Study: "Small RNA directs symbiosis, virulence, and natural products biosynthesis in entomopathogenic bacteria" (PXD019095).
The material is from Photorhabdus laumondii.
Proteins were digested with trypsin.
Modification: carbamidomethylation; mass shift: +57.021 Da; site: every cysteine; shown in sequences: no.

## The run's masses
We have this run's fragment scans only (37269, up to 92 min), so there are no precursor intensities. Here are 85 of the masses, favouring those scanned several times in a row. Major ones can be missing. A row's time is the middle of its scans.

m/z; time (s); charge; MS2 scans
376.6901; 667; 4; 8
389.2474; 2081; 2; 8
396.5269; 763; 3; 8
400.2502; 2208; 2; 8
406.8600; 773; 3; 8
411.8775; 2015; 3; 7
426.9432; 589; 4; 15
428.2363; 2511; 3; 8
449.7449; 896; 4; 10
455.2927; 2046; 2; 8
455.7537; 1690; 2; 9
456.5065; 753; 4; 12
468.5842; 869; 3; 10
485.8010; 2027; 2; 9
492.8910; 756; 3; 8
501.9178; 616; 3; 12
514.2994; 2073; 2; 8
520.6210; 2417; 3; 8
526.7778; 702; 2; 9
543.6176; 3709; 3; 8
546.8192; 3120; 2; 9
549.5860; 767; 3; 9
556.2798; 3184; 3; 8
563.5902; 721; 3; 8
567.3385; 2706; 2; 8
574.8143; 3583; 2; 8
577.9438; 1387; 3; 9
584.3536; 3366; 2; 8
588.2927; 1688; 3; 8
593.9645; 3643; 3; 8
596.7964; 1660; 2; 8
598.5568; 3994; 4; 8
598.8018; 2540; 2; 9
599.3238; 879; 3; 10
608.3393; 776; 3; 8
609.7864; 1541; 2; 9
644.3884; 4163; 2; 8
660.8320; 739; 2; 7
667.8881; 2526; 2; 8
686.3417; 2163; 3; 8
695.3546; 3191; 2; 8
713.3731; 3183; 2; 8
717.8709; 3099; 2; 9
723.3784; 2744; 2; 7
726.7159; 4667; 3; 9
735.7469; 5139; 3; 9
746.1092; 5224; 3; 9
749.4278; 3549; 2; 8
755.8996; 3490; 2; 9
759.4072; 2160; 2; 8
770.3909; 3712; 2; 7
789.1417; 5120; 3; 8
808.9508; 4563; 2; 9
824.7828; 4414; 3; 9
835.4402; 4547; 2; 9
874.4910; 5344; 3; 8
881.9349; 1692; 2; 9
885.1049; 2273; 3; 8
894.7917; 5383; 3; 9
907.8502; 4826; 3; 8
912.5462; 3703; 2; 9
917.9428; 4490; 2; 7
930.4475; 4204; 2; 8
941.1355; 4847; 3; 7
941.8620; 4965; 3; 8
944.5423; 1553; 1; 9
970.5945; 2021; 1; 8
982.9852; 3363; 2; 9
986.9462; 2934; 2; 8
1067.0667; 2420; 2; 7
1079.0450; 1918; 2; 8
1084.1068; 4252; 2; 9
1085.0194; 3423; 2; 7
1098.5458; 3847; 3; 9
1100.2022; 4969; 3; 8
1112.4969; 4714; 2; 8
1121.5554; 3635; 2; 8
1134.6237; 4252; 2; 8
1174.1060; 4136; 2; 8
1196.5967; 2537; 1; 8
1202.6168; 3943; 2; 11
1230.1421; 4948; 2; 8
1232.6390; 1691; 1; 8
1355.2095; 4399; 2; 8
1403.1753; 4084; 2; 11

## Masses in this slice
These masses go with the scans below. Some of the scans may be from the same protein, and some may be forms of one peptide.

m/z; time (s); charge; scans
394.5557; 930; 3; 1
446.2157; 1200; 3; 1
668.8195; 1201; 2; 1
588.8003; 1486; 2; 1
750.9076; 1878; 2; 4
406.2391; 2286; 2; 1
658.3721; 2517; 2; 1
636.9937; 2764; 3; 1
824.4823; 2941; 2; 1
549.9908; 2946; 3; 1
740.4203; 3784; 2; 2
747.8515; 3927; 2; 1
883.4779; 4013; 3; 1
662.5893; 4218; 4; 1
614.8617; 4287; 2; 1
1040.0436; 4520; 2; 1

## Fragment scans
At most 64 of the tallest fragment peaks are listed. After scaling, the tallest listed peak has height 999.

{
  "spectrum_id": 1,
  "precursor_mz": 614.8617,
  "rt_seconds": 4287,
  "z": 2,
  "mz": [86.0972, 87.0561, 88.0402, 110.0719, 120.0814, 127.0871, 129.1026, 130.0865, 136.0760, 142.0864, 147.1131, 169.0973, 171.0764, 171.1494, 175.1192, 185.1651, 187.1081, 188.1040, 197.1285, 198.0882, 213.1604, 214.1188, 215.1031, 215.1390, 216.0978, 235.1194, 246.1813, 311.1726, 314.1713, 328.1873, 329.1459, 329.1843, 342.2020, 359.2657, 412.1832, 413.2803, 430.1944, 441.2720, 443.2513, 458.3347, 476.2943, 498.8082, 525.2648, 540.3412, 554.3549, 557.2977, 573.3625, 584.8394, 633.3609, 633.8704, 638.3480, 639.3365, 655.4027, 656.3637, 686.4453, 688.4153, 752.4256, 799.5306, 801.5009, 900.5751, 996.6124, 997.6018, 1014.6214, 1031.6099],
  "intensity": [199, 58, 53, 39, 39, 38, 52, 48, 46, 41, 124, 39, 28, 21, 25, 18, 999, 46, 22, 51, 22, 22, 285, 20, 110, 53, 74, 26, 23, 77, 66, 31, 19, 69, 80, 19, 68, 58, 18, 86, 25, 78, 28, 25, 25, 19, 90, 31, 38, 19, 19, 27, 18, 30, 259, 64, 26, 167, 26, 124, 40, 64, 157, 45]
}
Suggested sequence: DVNTLLDVLVK (firm, 99%)
Source protein: 2-octaprenyl-3-methyl-6-methoxy-1,4-benzoquinol hydroxylase (ubiF, A0A6L9JN26)
Peak labels: 147.1131 -> y1 +K; 246.1813 -> y2 +V; 359.2657 -> y3 +L; 458.3347 -> y4 +V; 573.3625 -> y5 +D; 686.4453 -> y6 +L; 799.5306 -> y7 +L; 900.5751 -> y8 +T; 1014.6214 -> y9 +N; 215.1031 -> b2 +DV; 329.1459 -> b3 +N; 430.1944 -> b4 +T; 656.3637 -> b6 +LL; 129.1026 -> y1-H2O; 130.0865 -> y1-NH3; 996.6124 -> y9-H2O; 997.6018 -> y9-NH3; 498.8082 -> y9-H2O^2; 412.1832 -> b4-H2O; 525.2648 -> b5-H2O; 638.3480 -> b6-H2O; 639.3365 -> b6-NH3; 88.0402 -> a1; 187.1081 -> a2; 185.1651 -> int VL-CO; 188.1040 -> int NT-CO; 197.1285 -> int TL-H2O; 198.0882 -> int NT-H2O; 213.1604 -> int VL; 214.1188 -> int VN; 215.1390 -> int TL; 216.0978 -> int NT; 311.1726 -> int NTL-H2O; 328.1873 -> int LDV; 329.1843 -> int NTL; 342.2020 -> int LLD; 441.2720 -> int LLDV; 443.2513 -> int TLLD; 86.0972 -> imm(L/I); 87.0561 -> imm(N)
Probably co-isolated: DVVVYPHMVIPLFVGR/3 at m/z 614.34, with 175.1192 -> y1; 314.1713 -> b3; 688.4153 -> y6; 801.5009 -> y7; 1031.6099 -> y9

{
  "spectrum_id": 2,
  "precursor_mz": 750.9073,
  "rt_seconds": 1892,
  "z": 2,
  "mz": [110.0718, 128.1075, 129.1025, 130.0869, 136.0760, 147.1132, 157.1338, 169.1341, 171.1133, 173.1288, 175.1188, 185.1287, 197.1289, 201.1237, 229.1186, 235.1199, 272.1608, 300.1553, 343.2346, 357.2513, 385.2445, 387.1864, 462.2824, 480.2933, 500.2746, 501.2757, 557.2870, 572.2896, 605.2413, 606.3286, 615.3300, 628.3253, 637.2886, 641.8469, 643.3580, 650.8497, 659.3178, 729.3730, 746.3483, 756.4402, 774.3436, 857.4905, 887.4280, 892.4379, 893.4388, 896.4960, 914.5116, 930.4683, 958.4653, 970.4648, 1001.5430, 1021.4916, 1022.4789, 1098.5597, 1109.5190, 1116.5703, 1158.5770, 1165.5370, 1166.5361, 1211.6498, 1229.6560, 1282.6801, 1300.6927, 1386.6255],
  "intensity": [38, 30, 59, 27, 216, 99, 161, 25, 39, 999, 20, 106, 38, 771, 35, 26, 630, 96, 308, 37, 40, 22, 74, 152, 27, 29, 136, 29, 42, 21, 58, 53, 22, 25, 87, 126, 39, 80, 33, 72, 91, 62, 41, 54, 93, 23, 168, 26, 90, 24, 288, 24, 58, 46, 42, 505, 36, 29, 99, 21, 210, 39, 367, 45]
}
Suggested sequence: not identified
Seems to contain ions of: IGYGSEYTAPGPMR/2 at m/z 749.85, with 171.1133 -> b2; 175.1188 -> y1; 557.2870 -> y5; 628.3253 -> y6; 729.3730 -> y7; 892.4379 -> y8; 1165.5370 -> y11

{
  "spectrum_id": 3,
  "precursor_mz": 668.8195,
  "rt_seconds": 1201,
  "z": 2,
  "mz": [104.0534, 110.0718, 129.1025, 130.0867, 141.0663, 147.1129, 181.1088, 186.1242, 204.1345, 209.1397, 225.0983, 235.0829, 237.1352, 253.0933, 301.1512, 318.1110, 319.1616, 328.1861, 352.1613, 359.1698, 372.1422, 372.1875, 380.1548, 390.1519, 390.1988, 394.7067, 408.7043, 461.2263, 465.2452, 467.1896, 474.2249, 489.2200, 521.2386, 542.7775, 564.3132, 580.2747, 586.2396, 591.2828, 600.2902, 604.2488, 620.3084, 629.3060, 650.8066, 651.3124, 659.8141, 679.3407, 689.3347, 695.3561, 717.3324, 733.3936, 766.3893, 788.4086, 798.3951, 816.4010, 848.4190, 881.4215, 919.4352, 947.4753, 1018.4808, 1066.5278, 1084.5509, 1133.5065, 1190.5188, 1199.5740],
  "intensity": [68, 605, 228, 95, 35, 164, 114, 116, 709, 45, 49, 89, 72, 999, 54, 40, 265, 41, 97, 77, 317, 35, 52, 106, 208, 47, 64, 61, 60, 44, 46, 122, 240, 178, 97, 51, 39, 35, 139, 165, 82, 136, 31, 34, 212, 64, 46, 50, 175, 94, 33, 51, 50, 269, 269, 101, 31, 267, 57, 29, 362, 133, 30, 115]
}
Suggested sequence: HDHVDLVMADGK (firm, 99%)
Source protein: Formamidopyrimidine-DNA glycosylase (mutM, Q7MY36)
Peak labels: 147.1129 -> y1 +K; 204.1345 -> y2 +G; 319.1616 -> y3 +D; 390.1988 -> y4 +A; 521.2386 -> y5 +M; 620.3084 -> y6 +V; 733.3936 -> y7 +L; 848.4190 -> y8 +D; 1084.5509 -> y10 +HV; 542.7775 -> y10^2; 1199.5740 -> y11 +D; 600.2902 -> y11^2; 253.0933 -> b2 +HD; 390.1519 -> b3 +H; 489.2200 -> b4 +V; 604.2488 -> b5 +D; 717.3324 -> b6 +L; 359.1698 -> b6^2; 816.4010 -> b7 +V; 408.7043 -> b7^2; 474.2249 -> b8^2 +M; 1018.4808 -> b9 +A; 1133.5065 -> b10 +D; 1190.5188 -> b11 +G; 129.1025 -> y1-H2O; 130.0867 -> y1-NH3; 186.1242 -> y2-H2O; 301.1512 -> y3-H2O; 372.1875 -> y4-H2O; 465.2452 -> y9-H2O^2; 1066.5278 -> y10-H2O; 591.2828 -> y11-H2O^2; 235.0829 -> b2-H2O; 372.1422 -> b3-H2O; 586.2396 -> b5-H2O; 798.3951 -> b7-H2O; 225.0983 -> a2; 461.2263 -> a4; 689.3347 -> a6; 788.4086 -> a7; 659.8141 -> prec-H2O^2; 209.1397 -> int HV-CO; 237.1352 -> int HV; 318.1110 -> int MAD; 328.1861 -> int VDL; 352.1613 -> int DHV; 467.1896 -> int DHVD; 104.0534 -> imm(M); 110.0718 -> imm(H)

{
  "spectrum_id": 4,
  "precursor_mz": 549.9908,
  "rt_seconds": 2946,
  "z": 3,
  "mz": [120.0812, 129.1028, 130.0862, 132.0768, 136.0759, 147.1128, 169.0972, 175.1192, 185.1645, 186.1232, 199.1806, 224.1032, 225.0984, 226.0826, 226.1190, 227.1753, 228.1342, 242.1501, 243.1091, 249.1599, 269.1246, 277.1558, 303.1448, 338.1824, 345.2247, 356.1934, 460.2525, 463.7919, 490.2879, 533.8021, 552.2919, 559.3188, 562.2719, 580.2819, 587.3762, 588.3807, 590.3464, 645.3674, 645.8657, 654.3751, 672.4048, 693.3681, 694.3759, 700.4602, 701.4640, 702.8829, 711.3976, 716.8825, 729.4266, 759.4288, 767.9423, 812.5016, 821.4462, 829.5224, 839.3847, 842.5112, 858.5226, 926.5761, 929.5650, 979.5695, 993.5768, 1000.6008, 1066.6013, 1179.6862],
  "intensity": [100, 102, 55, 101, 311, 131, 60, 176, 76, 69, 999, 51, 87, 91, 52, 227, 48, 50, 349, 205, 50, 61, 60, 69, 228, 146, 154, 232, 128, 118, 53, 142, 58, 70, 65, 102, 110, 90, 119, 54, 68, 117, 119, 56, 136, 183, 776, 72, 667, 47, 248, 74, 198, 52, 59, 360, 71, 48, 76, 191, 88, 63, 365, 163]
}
Suggested sequence: IINQLSHLGLVDAVR (firm, 99%)
Source protein: HTH-type transcriptional repressor NsrR (nsrR, Q7MYU4)
Peak labels: 175.1192 -> y1 +R; 345.2247 -> y3 +AV; 460.2525 -> y4 +D; 559.3188 -> y5 +V; 672.4048 -> y6 +L; 729.4266 -> y7 +G; 842.5112 -> y8 +L; 979.5695 -> y9 +H; 490.2879 -> y9^2; 1066.6013 -> y10 +S; 533.8021 -> y10^2; 1179.6862 -> y11 +L; 590.3464 -> y11^2; 654.3751 -> y12^2 +Q; 711.3976 -> y13^2 +N; 767.9423 -> y14^2 +I; 227.1753 -> b2 +II; 645.3674 -> y12-H2O^2; 645.8657 -> y12-NH3^2; 702.8829 -> y13-NH3^2; 759.4288 -> y14-NH3^2; 199.1806 -> a2; 225.0984 -> int SH; 228.1342 -> int IN; 242.1501 -> int QL; 243.1091 -> int NQ; 338.1824 -> int LSH; 356.1934 -> int INQ

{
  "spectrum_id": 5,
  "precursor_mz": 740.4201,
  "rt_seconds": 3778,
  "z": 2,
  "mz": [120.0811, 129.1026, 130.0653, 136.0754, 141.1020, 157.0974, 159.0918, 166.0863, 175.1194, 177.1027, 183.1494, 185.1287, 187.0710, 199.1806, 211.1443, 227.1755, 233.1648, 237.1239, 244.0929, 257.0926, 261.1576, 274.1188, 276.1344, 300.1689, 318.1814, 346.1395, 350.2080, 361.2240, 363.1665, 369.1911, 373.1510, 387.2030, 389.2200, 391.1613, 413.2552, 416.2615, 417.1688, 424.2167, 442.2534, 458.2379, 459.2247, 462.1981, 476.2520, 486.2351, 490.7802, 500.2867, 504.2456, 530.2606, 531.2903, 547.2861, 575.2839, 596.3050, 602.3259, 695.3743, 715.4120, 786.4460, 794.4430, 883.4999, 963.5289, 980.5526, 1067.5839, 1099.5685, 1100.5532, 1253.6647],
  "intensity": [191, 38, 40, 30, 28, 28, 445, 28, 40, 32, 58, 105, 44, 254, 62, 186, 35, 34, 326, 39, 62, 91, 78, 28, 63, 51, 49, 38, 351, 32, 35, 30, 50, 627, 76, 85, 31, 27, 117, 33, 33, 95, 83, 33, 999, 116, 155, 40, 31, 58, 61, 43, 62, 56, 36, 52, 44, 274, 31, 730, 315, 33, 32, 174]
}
Suggested sequence: LIWSPPALADIQR (firm, 99%)
Source protein: Type II toxin-antitoxin system RelE/ParE family toxin (GPY51_19230, A0A6L9JTC2)
Peak labels: 175.1194 -> y1 +R; 416.2615 -> y3 +IQ; 531.2903 -> y4 +D; 602.3259 -> y5 +A; 715.4120 -> y6 +L; 786.4460 -> y7 +A; 883.4999 -> y8 +P; 442.2534 -> y8^2; 980.5526 -> y9 +P; 490.7802 -> y9^2; 1067.5839 -> y10 +S; 1253.6647 -> y11 +W; 227.1755 -> b2 +LI; 413.2552 -> b3 +W; 500.2867 -> b4 +S; 963.5289 -> y9-NH3; 199.1806 -> a2; 185.1287 -> int AL; 187.0710 -> int AD; 274.1188 -> int WS; 300.1689 -> int IW; 369.1911 -> int IWS-H2O; 387.2030 -> int IWS; 159.0918 -> imm(W)

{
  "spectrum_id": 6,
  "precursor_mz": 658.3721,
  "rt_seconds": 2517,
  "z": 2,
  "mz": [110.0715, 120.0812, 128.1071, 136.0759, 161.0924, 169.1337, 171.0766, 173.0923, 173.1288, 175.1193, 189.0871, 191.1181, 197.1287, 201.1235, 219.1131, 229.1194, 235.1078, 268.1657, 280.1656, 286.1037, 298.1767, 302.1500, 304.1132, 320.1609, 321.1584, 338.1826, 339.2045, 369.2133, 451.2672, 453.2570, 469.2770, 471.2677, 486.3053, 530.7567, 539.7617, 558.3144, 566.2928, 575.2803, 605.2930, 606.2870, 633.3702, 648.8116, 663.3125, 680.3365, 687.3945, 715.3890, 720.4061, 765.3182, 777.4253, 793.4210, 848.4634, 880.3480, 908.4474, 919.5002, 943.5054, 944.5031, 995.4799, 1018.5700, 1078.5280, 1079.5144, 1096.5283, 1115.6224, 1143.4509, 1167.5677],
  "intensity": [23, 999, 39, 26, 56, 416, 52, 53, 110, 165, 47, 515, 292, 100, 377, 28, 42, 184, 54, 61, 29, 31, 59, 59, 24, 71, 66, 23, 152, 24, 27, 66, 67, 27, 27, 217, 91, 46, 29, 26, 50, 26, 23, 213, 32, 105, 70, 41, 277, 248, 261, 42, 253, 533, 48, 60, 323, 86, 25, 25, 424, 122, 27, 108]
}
Suggested sequence: VTPVAAGSFPLTR (firm, 99%)
Source protein: 2-octaprenyl-3-methyl-6-methoxy-1,4-benzoquinol hydroxylase (ubiF, A0A6L9JN26)
Peak labels: 175.1193 -> y1 +R; 486.3053 -> y4 +PLT; 633.3702 -> y5 +F; 720.4061 -> y6 +S; 777.4253 -> y7 +G; 848.4634 -> y8 +A; 919.5002 -> y9 +A; 1018.5700 -> y10 +V; 1115.6224 -> y11 +P; 558.3144 -> y11^2; 201.1235 -> b2 +VT; 298.1767 -> b3 +P; 469.2770 -> y4-NH3; 280.1656 -> b3-H2O; 173.1288 -> a2; 268.1657 -> int PVA; 339.2045 -> int PVAA; 369.2133 -> int TPVA; 120.0812 -> imm(F)
Probably co-isolated: FATSDLNDLYR/2 at m/z 657.82, with 219.1131 -> b2; 320.1609 -> b3; 338.1826 -> y2; 451.2672 -> y3; 566.2928 -> y4; 680.3365 -> y5; 793.4210 -> y6; 908.4474 -> y7; 995.4799 -> y8; 1096.5283 -> y9; 1167.5677 -> y10

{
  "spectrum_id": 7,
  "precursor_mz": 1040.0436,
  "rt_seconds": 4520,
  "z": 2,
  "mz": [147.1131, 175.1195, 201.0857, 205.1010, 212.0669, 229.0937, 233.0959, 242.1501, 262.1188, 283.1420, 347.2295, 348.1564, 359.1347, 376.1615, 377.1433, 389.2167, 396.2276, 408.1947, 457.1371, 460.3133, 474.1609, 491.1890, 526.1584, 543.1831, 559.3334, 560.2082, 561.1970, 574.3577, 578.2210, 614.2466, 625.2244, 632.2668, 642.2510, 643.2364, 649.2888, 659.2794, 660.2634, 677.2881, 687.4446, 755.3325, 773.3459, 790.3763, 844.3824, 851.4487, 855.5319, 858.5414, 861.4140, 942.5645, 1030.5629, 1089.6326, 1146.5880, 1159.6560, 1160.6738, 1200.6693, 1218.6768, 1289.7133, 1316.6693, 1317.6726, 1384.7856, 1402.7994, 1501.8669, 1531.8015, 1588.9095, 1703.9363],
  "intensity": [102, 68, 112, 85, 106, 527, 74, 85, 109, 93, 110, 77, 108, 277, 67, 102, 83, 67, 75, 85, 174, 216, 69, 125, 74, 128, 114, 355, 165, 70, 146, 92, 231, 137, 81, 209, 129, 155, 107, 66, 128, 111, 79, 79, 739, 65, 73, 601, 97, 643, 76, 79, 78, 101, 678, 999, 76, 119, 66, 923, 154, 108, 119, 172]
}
Suggested sequence: NNFDSVLAEFSPAINLTVK (firm, 99%)
Source protein: Photorhabdus luminescens subsp. laumondii TTO1 complete genome segment 12/17 (plu3262, Q7N240)
Peak labels: 147.1131 -> y1 +K; 347.2295 -> y3 +TV; 460.3133 -> y4 +L; 574.3577 -> y5 +N; 687.4446 -> y6 +I; 855.5319 -> y8 +PA; 942.5645 -> y9 +S; 1089.6326 -> y10 +F; 1218.6768 -> y11 +E; 1289.7133 -> y12 +A; 1402.7994 -> y13 +L; 1501.8669 -> y14 +V; 1588.9095 -> y15 +S; 1703.9363 -> y16 +D; 229.0937 -> b2 +NN; 376.1615 -> b3 +F; 491.1890 -> b4 +D; 578.2210 -> b5 +S; 677.2881 -> b6 +V; 790.3763 -> b7 +L; 861.4140 -> b8 +A; 1200.6693 -> y11-H2O; 1384.7856 -> y13-H2O; 212.0669 -> b2-NH3; 359.1347 -> b3-NH3; 474.1609 -> b4-NH3; 560.2082 -> b5-H2O; 561.1970 -> b5-NH3; 659.2794 -> b6-H2O; 660.2634 -> b6-NH3; 773.3459 -> b7-NH3; 844.3824 -> b8-NH3; 649.2888 -> a6; 201.0857 -> int AE; 262.1188 -> int NF; 348.1564 -> int AEF; 377.1433 -> int NFD; 396.2276 -> int PAIN

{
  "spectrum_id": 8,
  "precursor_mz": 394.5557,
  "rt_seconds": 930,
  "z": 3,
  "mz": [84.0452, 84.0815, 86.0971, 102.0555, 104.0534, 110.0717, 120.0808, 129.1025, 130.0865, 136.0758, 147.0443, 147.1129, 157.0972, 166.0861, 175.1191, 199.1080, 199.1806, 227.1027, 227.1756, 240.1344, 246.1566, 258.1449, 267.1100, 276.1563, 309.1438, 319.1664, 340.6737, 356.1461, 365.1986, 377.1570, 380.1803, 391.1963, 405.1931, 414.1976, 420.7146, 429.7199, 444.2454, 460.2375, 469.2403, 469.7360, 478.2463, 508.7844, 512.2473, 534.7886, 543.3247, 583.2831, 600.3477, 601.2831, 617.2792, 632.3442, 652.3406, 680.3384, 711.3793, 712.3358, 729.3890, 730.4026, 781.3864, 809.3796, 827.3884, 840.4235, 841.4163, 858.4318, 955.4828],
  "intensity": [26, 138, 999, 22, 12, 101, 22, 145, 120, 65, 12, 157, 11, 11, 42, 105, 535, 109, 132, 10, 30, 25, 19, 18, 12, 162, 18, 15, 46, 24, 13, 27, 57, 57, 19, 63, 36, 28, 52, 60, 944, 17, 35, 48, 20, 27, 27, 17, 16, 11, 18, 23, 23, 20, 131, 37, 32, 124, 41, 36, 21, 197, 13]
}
Suggested sequence: ILPEERPAEK (firm, 99%)
Source protein: Formamidopyrimidine-DNA glycosylase (mutM, Q7MY36)
Peak labels: 147.1129 -> y1 +K; 276.1563 -> y2 +E; 444.2454 -> y4 +PA; 600.3477 -> y5 +R; 729.3890 -> y6 +E; 365.1986 -> y6^2; 858.4318 -> y7 +E; 429.7199 -> y7^2; 955.4828 -> y8 +P; 478.2463 -> y8^2; 319.1664 -> y8^3; 534.7886 -> y9^2 +L; 227.1756 -> b2 +IL; 129.1025 -> y1-H2O; 130.0865 -> y1-NH3; 258.1449 -> y2-H2O; 711.3793 -> y6-H2O; 840.4235 -> y7-H2O; 420.7146 -> y7-H2O^2; 469.2403 -> y8-H2O^2; 469.7360 -> y8-NH3^2; 199.1806 -> a2; 199.1080 -> int PE-CO; 227.1027 -> int PE; 356.1461 -> int PEE; 512.2473 -> int PEER; 680.3384 -> int PEERPA; 84.0452 -> imm(E-H2O); 84.0815 -> imm(K-NH3); 86.0971 -> imm(L/I); 102.0555 -> imm(E); 730.4026 -> y6+i; 841.4163 -> y7-H2O+i

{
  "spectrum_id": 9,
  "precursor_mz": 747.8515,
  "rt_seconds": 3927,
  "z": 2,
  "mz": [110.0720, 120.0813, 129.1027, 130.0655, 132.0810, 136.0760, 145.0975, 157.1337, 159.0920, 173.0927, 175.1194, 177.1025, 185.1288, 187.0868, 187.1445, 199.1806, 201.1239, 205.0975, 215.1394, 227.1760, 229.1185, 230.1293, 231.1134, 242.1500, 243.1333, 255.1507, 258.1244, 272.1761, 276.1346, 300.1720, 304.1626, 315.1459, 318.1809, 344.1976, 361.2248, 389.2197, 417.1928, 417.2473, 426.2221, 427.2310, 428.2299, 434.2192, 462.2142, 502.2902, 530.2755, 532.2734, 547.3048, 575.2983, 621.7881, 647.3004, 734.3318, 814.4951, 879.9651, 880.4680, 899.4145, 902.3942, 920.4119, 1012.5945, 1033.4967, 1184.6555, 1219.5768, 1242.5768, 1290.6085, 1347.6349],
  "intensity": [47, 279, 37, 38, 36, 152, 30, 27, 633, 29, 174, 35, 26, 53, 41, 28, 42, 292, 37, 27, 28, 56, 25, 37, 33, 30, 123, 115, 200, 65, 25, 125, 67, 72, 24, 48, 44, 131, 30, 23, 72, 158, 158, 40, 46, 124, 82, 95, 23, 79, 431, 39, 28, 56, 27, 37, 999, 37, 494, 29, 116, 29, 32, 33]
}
Suggested sequence: FGAWLWSDDLER (firm, 99%)
Source protein: Formamidopyrimidine-DNA glycosylase (mutM, Q7MY36)
Peak labels: 175.1194 -> y1 +R; 304.1626 -> y2 +E; 417.2473 -> y3 +L; 532.2734 -> y4 +D; 647.3004 -> y5 +D; 734.3318 -> y6 +S; 920.4119 -> y7 +W; 1033.4967 -> y8 +L; 1219.5768 -> y9 +W; 1290.6085 -> y10 +A; 1347.6349 -> y11 +G; 205.0975 -> b2 +FG; 276.1346 -> b3 +A; 462.2142 -> b4 +W; 575.2983 -> b5 +L; 902.3942 -> y7-H2O; 187.0868 -> b2-H2O; 258.1244 -> b3-H2O; 177.1025 -> a2; 434.2192 -> a4; 547.3048 -> a5; 201.1239 -> int DL-CO; 215.1394 -> int LE-CO; 229.1185 -> int DL; 243.1333 -> int LE; 272.1761 -> int WL-CO; 300.1720 -> int WL; 315.1459 -> int GAW; 428.2299 -> int GAWL; 120.0813 -> imm(F); 159.0920 -> imm(W)

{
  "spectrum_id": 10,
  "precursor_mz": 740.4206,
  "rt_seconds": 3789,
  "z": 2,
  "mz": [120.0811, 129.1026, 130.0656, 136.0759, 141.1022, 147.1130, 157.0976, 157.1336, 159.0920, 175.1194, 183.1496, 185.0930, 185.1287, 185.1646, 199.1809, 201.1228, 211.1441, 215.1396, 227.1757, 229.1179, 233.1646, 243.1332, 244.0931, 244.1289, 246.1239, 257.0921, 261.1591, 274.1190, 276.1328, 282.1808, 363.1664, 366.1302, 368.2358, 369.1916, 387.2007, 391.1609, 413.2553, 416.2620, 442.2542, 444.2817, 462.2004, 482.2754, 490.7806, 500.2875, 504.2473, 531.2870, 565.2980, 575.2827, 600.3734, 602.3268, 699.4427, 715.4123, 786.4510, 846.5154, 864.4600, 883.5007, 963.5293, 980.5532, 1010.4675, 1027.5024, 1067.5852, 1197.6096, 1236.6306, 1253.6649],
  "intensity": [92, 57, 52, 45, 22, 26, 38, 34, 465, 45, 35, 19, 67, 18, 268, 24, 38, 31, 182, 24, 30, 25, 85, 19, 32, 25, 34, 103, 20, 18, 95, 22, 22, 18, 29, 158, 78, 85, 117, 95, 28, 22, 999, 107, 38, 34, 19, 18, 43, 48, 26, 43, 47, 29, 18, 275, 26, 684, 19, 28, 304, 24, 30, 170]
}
Same precursor as scan 5 and at about the same time. Recurring here: that scan's y6, y7, y8, y8^2, y9, y9^2, y10 and y11.
Suggested sequence: LIWSPPALADIQR (firm, 99%)
Source protein: Type II toxin-antitoxin system RelE/ParE family toxin (GPY51_19230, A0A6L9JTC2)
Peak labels: 175.1194 -> y1 +R; 416.2620 -> y3 +IQ; 531.2870 -> y4 +D; 602.3268 -> y5 +A; 715.4123 -> y6 +L; 786.4510 -> y7 +A; 883.5007 -> y8 +P; 442.2542 -> y8^2; 980.5532 -> y9 +P; 490.7806 -> y9^2; 1067.5852 -> y10 +S; 1253.6649 -> y11 +W; 227.1757 -> b2 +LI; 413.2553 -> b3 +W; 500.2875 -> b4 +S; 963.5293 -> y9-NH3; 1236.6306 -> y11-NH3; 482.2754 -> b4-H2O; 199.1809 -> a2; 157.0976 -> int SP-CO; 157.1336 -> int AL-CO; 185.0930 -> int SP; 185.1287 -> int AL; 201.1228 -> int DI-CO; 229.1179 -> int DI; 246.1239 -> int WS-CO; 274.1190 -> int WS; 282.1808 -> int PAL; 369.1916 -> int IWS-H2O; 387.2007 -> int IWS; 565.2980 -> int PPALAD; 159.0920 -> imm(W)

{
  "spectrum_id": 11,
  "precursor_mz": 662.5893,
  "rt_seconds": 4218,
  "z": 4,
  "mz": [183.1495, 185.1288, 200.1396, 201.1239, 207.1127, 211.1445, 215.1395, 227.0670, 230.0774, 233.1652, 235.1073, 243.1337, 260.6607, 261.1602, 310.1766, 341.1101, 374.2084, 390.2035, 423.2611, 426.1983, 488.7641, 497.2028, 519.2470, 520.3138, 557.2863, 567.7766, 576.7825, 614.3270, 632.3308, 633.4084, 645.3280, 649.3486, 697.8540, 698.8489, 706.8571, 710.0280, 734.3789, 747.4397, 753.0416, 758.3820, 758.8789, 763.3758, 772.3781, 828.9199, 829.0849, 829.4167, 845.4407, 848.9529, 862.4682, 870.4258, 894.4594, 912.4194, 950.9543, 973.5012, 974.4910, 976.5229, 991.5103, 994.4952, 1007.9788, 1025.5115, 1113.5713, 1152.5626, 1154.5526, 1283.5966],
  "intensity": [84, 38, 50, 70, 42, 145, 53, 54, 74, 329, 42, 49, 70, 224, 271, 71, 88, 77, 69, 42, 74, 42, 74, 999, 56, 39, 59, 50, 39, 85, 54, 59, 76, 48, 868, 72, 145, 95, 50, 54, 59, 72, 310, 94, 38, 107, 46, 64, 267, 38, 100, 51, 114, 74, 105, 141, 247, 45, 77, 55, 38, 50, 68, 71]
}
Suggested sequence: FLEELDKHTLADMIEDNIPLYK (firm, 99%)
Source protein: HTH-type transcriptional repressor NsrR (nsrR, Q7MYU4)
Peak labels: 310.1766 -> y2 +YK; 423.2611 -> y3 +L; 520.3138 -> y4 +P; 260.6607 -> y4^2; 747.4397 -> y6 +NI; 862.4682 -> y7 +D; 991.5103 -> y8 +E; 261.1602 -> b2 +FL; 390.2035 -> b3 +E; 519.2470 -> b4 +E; 632.3308 -> b5 +L; 557.2863 -> b9^2; 649.3486 -> b11^2 +LA; 706.8571 -> b12^2 +D; 772.3781 -> b13^2 +M; 828.9199 -> b14^2 +I; 950.9543 -> b16^2 +ED; 1007.9788 -> b17^2 +N; 845.4407 -> y7-NH3; 973.5012 -> y8-H2O; 974.4910 -> y8-NH3; 994.4952 -> b8-H2O; 697.8540 -> b12-H2O^2; 763.3758 -> b13-H2O^2; 233.1652 -> a2; 183.1495 -> int IP-CO; 185.1288 -> int LA; 211.1445 -> int IP; 215.1395 -> int TL; 230.0774 -> int DN; 243.1337 -> int LE; 374.2084 -> int PLY; 829.4167 -> b14^2+i

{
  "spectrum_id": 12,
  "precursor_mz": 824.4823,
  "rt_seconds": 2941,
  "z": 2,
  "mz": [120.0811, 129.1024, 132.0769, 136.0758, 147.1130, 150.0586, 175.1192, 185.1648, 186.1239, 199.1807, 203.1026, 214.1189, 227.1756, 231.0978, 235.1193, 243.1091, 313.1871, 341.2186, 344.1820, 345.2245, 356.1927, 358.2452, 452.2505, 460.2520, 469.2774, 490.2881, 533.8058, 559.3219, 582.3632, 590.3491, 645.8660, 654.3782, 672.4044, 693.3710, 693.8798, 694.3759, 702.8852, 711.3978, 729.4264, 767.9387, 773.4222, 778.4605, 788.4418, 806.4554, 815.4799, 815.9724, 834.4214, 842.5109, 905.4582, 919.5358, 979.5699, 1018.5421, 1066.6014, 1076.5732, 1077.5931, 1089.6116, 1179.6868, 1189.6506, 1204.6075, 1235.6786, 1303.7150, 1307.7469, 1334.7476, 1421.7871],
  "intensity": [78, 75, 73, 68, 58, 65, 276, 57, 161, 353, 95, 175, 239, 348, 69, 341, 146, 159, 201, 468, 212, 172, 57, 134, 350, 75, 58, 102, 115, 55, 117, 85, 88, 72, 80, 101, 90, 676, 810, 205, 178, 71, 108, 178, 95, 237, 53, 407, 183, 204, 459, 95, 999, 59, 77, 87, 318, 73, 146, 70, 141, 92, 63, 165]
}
Same neutral mass as scan 4, at another charge and at about the same time. The peaks in common include scan 4's y9^2, y10, y10^2, y11, y11^2, y12^2, y13^2 and y14^2.
Suggested sequence: IINQLSHLGLVDAVR (firm, 99%)
Source protein: HTH-type transcriptional repressor NsrR (nsrR, Q7MYU4)
Peak labels: 175.1192 -> y1 +R; 345.2245 -> y3 +AV; 460.2520 -> y4 +D; 559.3219 -> y5 +V; 672.4044 -> y6 +L; 729.4264 -> y7 +G; 842.5109 -> y8 +L; 979.5699 -> y9 +H; 490.2881 -> y9^2; 1066.6014 -> y10 +S; 533.8058 -> y10^2; 1179.6868 -> y11 +L; 590.3491 -> y11^2; 1307.7469 -> y12 +Q; 654.3782 -> y12^2; 1421.7871 -> y13 +N; 711.3978 -> y13^2; 767.9387 -> y14^2 +I; 227.1756 -> b2 +II; 341.2186 -> b3 +N; 469.2774 -> b4 +Q; 582.3632 -> b5 +L; 806.4554 -> b7 +SH; 919.5358 -> b8 +L; 645.8660 -> y12-NH3^2; 702.8852 -> y13-NH3^2; 452.2505 -> b4-NH3; 788.4418 -> b7-H2O; 199.1807 -> a2; 778.4605 -> a7; 815.4799 -> prec-H2O^2; 815.9724 -> prec-NH3^2; 243.1091 -> int NQ; 356.1927 -> int INQ

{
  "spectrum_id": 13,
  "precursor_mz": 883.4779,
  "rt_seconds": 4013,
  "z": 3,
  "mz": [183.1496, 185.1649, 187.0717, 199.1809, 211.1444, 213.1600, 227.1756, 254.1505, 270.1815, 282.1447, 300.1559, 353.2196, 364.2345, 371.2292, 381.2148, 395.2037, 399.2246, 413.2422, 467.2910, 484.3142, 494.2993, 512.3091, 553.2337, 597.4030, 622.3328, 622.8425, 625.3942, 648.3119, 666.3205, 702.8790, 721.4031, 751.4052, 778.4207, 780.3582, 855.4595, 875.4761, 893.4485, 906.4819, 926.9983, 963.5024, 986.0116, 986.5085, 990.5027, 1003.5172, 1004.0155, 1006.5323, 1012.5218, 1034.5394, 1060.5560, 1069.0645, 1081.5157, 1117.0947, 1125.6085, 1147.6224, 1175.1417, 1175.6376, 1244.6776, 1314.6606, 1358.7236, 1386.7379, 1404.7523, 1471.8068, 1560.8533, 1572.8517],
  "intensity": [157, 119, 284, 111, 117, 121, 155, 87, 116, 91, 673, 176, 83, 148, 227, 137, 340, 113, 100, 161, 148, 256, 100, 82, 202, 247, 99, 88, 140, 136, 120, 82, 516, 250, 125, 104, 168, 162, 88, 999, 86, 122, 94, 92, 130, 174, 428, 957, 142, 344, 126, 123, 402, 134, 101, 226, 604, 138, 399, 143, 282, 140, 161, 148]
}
Suggested sequence: EGLVLLGDAAHTINPLAGQGVNLGYR (firm, 99%)
Source protein: 2-octaprenyl-3-methyl-6-methoxy-1,4-benzoquinol hydroxylase (ubiF, A0A6L9JN26)
Peak labels: 395.2037 -> y3 +GYR; 622.3328 -> y5 +NL; 721.4031 -> y6 +V; 778.4207 -> y7 +G; 906.4819 -> y8 +Q; 963.5024 -> y9 +G; 1034.5394 -> y10 +A; 1147.6224 -> y11 +L; 1244.6776 -> y12 +P; 622.8425 -> y12^2; 1358.7236 -> y13 +N; 1471.8068 -> y14 +I; 1572.8517 -> y15 +T; 855.4595 -> y16^2 +H; 1012.5218 -> y20^2; 1069.0645 -> y21^2 +L; 1125.6085 -> y22^2 +L; 1175.1417 -> y23^2 +V; 187.0717 -> b2 +EG; 300.1559 -> b3 +L; 399.2246 -> b4 +V; 512.3091 -> b5 +L; 625.3942 -> b6 +L; 1404.7523 -> b14; 702.8790 -> b14^2; 751.4052 -> b15^2 +P; 1003.5172 -> y20-H2O^2; 1004.0155 -> y20-NH3^2; 1060.5560 -> y21-NH3^2; 1117.0947 -> y22-NH3^2; 282.1447 -> b3-H2O; 381.2148 -> b4-H2O; 494.2993 -> b5-H2O; 1386.7379 -> b14-H2O; 926.9983 -> b19-H2O^2; 371.2292 -> a4; 484.3142 -> a5; 597.4030 -> a6; 183.1496 -> int PL-CO; 185.1649 -> int LV-CO; 199.1809 -> int LL-CO; 211.1444 -> int PL; 213.1600 -> int LV; 227.1756 -> int LL; 270.1815 -> int GLV; 1175.6376 -> y23^2+i

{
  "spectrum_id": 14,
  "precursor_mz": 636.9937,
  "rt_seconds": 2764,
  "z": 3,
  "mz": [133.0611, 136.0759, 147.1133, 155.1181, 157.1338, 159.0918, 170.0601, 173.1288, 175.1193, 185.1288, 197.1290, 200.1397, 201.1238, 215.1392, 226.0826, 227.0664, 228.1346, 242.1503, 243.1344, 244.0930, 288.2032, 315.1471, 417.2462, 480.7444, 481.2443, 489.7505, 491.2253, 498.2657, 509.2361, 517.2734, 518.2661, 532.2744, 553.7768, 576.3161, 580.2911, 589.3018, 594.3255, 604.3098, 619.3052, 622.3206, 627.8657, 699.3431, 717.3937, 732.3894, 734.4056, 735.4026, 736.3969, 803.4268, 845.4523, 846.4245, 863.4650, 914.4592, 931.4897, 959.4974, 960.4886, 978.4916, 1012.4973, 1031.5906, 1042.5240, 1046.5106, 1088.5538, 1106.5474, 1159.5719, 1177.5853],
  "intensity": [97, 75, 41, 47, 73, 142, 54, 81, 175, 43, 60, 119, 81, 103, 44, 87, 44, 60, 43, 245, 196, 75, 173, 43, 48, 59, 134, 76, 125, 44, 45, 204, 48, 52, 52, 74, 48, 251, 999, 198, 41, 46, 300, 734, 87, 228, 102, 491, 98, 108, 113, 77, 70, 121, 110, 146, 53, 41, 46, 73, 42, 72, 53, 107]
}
Suggested sequence: ELEHILQDQALSDELR (firm, 99%)
Source protein: Photorhabdus luminescens subsp. laumondii TTO1 complete genome segment 12/17 (plu3262, Q7N240)
Peak labels: 175.1193 -> y1 +R; 288.2032 -> y2 +L; 417.2462 -> y3 +E; 532.2744 -> y4 +D; 619.3052 -> y5 +S; 732.3894 -> y6 +L; 803.4268 -> y7 +A; 931.4897 -> y8 +Q; 1046.5106 -> y9 +D; 243.1344 -> b2 +EL; 509.2361 -> b4 +EH; 622.3206 -> b5 +I; 735.4026 -> b6 +L; 863.4650 -> b7 +Q; 978.4916 -> b8 +D; 489.7505 -> b8^2; 1106.5474 -> b9 +Q; 553.7768 -> b9^2; 1177.5853 -> b10 +A; 589.3018 -> b10^2; 914.4592 -> y8-NH3; 491.2253 -> b4-H2O; 604.3098 -> b5-H2O; 717.3937 -> b6-H2O; 845.4523 -> b7-H2O; 960.4886 -> b8-H2O; 480.7444 -> b8-H2O^2; 1159.5719 -> b10-H2O; 580.2911 -> b10-H2O^2; 215.1392 -> a2; 481.2443 -> a4; 594.3255 -> a5; 157.1338 -> int AL-CO; 173.1288 -> int LS-CO; 185.1288 -> int AL; 201.1238 -> int LS; 242.1503 -> int LQ; 244.0930 -> int QD; 736.3969 -> b6+i

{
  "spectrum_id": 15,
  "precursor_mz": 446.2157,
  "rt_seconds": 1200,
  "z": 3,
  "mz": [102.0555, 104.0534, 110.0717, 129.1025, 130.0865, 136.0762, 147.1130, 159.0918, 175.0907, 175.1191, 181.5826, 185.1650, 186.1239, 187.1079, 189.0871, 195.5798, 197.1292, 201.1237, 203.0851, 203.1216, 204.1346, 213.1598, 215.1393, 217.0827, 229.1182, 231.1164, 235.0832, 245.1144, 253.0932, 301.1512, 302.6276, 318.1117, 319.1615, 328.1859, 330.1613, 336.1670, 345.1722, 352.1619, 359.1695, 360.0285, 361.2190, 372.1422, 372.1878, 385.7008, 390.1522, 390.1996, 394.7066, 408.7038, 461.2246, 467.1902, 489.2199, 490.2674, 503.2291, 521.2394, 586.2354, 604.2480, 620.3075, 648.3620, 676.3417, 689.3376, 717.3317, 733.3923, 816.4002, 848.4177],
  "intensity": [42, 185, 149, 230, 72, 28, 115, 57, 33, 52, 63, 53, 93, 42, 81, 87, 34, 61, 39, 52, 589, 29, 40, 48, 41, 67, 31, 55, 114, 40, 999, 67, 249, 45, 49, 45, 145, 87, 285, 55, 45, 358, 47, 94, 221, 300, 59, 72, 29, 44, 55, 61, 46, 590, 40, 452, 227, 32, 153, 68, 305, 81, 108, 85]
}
The same neutral mass as scan 3, at another charge and at about the same time. The peaks in common include that scan's y1, y2, y3, y4, y5, y6, y7 and y8.
Suggested sequence: HDHVDLVMADGK (firm, 99%)
Source protein: Formamidopyrimidine-DNA glycosylase (mutM, Q7MY36)
Peak labels: 147.1130 -> y1 +K; 204.1346 -> y2 +G; 319.1615 -> y3 +D; 390.1996 -> y4 +A; 521.2394 -> y5 +M; 620.3075 -> y6 +V; 733.3923 -> y7 +L; 848.4177 -> y8 +D; 253.0932 -> b2 +HD; 390.1522 -> b3 +H; 195.5798 -> b3^2; 489.2199 -> b4 +V; 245.1144 -> b4^2; 604.2480 -> b5 +D; 302.6276 -> b5^2; 717.3317 -> b6 +L; 359.1695 -> b6^2; 816.4002 -> b7 +V; 408.7038 -> b7^2; 129.1025 -> y1-H2O; 130.0865 -> y1-NH3; 186.1239 -> y2-H2O; 187.1079 -> y2-NH3; 301.1512 -> y3-H2O; 372.1878 -> y4-H2O; 503.2291 -> y5-H2O; 235.0832 -> b2-H2O; 372.1422 -> b3-H2O; 586.2354 -> b5-H2O; 461.2246 -> a4; 689.3376 -> a6; 175.0907 -> int MA-CO; 185.1650 -> int LV-CO; 201.1237 -> int DL-CO; 203.0851 -> int MA; 203.1216 -> int VM-CO; 213.1598 -> int LV; 229.1182 -> int DL; 231.1164 -> int VM; 318.1117 -> int MAD; 328.1859 -> int VDL; 352.1619 -> int DHV; 467.1902 -> int DHVD; 104.0534 -> imm(M); 110.0717 -> imm(H)

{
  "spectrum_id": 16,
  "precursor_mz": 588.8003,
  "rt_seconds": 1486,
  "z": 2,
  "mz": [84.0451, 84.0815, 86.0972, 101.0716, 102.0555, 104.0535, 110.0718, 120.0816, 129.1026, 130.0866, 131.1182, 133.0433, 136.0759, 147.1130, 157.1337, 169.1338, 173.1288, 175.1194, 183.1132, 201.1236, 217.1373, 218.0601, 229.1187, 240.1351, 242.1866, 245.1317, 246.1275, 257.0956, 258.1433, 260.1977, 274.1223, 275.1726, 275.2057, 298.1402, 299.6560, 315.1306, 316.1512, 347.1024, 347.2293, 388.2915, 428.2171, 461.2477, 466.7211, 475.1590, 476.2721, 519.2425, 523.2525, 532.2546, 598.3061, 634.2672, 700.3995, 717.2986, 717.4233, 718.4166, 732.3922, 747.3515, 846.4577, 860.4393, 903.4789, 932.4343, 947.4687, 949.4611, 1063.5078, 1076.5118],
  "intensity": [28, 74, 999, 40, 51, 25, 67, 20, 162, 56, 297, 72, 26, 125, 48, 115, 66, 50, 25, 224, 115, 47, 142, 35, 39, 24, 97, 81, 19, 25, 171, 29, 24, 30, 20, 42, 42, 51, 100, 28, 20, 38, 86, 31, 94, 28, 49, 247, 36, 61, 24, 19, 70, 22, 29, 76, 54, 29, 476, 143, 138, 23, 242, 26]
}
Suggested sequence: ICGEQIESIK (firm, 99%)
Source protein: Formamidopyrimidine-DNA glycosylase (mutM, Q7MY36)
Peak labels: 147.1130 -> y1 +K; 260.1977 -> y2 +I; 347.2293 -> y3 +S; 476.2721 -> y4 +E; 846.4577 -> y7 +EQI; 903.4789 -> y8 +G; 1063.5078 -> y9 +C; 532.2546 -> y9^2; 274.1223 -> b2 +IC; 129.1026 -> y1-H2O; 130.0866 -> y1-NH3; 242.1866 -> y2-H2O; 523.2525 -> y9-H2O^2; 246.1275 -> a2; 173.1288 -> int SI-CO; 183.1132 -> int SI-H2O; 201.1236 -> int SI; 218.0601 -> int CG; 315.1306 -> int GEQ; 347.1024 -> int CGE; 428.2171 -> int GEQI; 475.1590 -> int CGEQ; 84.0451 -> imm(E-H2O); 84.0815 -> imm(K-NH3); 86.0972 -> imm(L/I); 101.0716 -> imm(Q); 102.0555 -> imm(E); 133.0433 -> imm(C(cam))

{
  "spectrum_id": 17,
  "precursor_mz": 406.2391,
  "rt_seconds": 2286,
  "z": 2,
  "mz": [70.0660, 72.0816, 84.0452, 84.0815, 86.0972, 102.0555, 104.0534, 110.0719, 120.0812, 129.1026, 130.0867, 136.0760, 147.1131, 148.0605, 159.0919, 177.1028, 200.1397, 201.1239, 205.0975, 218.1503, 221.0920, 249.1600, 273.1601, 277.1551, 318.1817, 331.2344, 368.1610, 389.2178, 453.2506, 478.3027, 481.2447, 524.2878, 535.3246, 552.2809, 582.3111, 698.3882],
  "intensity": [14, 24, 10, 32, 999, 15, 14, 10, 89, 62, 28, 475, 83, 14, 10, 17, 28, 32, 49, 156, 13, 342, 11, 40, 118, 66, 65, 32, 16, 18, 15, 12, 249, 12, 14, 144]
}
Suggested sequence: LYGFLAK (firm, 99%)
Source protein: Type II toxin-antitoxin system RelE/ParE family toxin (GPY51_19230, A0A6L9JTC2)
Peak labels: 147.1131 -> y1 +K; 218.1503 -> y2 +A; 331.2344 -> y3 +L; 478.3027 -> y4 +F; 535.3246 -> y5 +G; 698.3882 -> y6 +Y; 277.1551 -> b2 +LY; 481.2447 -> b4 +GF; 129.1026 -> y1-H2O; 130.0867 -> y1-NH3; 200.1397 -> y2-H2O; 201.1239 -> y2-NH3; 249.1600 -> a2; 453.2506 -> a4; 177.1028 -> int GF-CO; 205.0975 -> int GF; 221.0920 -> int YG; 318.1817 -> int GFL; 368.1610 -> int YGF; 389.2178 -> int GFLA; 84.0815 -> imm(K-NH3); 86.0972 -> imm(L/I); 120.0812 -> imm(F); 136.0760 -> imm(Y)

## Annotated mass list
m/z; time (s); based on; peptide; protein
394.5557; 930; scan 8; ILPEERPAEK; mutM
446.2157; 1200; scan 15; HDHVDLVMADGK; mutM
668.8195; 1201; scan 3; HDHVDLVMADGK; mutM
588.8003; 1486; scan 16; ICGEQIESIK; mutM
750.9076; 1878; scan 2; not assigned; -
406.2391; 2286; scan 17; LYGFLAK; Type II toxin-antitoxin system RelE/ParE family toxin (A0A6L9JTC2)
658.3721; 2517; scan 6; VTPVAAGSFPLTR; ubiF
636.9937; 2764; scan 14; ELEHILQDQALSDELR; Photorhabdus luminescens subsp. laumondii TTO1 complete genome segment 12/17 (Q7N240)
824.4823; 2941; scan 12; IINQLSHLGLVDAVR; nsrR
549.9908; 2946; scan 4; IINQLSHLGLVDAVR; nsrR
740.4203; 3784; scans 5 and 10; LIWSPPALADIQR; Type II toxin-antitoxin system RelE/ParE family toxin (A0A6L9JTC2)
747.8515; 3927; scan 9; FGAWLWSDDLER; mutM
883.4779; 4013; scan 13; EGLVLLGDAAHTINPLAGQGVNLGYR; ubiF
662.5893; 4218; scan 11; FLEELDKHTLADMIEDNIPLYK; nsrR
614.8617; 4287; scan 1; DVNTLLDVLVK; ubiF
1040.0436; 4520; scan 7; NNFDSVLAEFSPAINLTVK; Photorhabdus luminescens subsp. laumondii TTO1 complete genome segment 12/17 (Q7N240)

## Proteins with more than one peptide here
- Scans 1, 6 and 13: 3 peptides of 2-octaprenyl-3-methyl-6-methoxy-1,4-benzoquinol hydroxylase (ubiF, A0A6L9JN26). These scans cover residues 262-274 and 283-319 of its 393 residues.
- Scans 3, 8, 9, 15 and 16: 4 peptides of Formamidopyrimidine-DNA glycosylase (mutM, Q7MY36). These scans cover residues 80-101, 111-122 and 246-255 of its 269 residues.
- Scans 4, 11 and 12: 2 peptides of HTH-type transcriptional repressor NsrR (nsrR, Q7MYU4). These scans cover residues 45-59 and 115-136 of its 141 residues.
- Scans 5, 10 and 17: 2 peptides of Type II toxin-antitoxin system RelE/ParE family toxin (GPY51_19230, A0A6L9JTC2). These scans cover residues 4-23 of its 96 residues.
- Scans 7 and 14: 2 peptides of Photorhabdus luminescens subsp. laumondii TTO1 complete genome segment 12/17 (plu3262, Q7N240). These scans cover residues 61-79 and 139-154 of its 165 residues.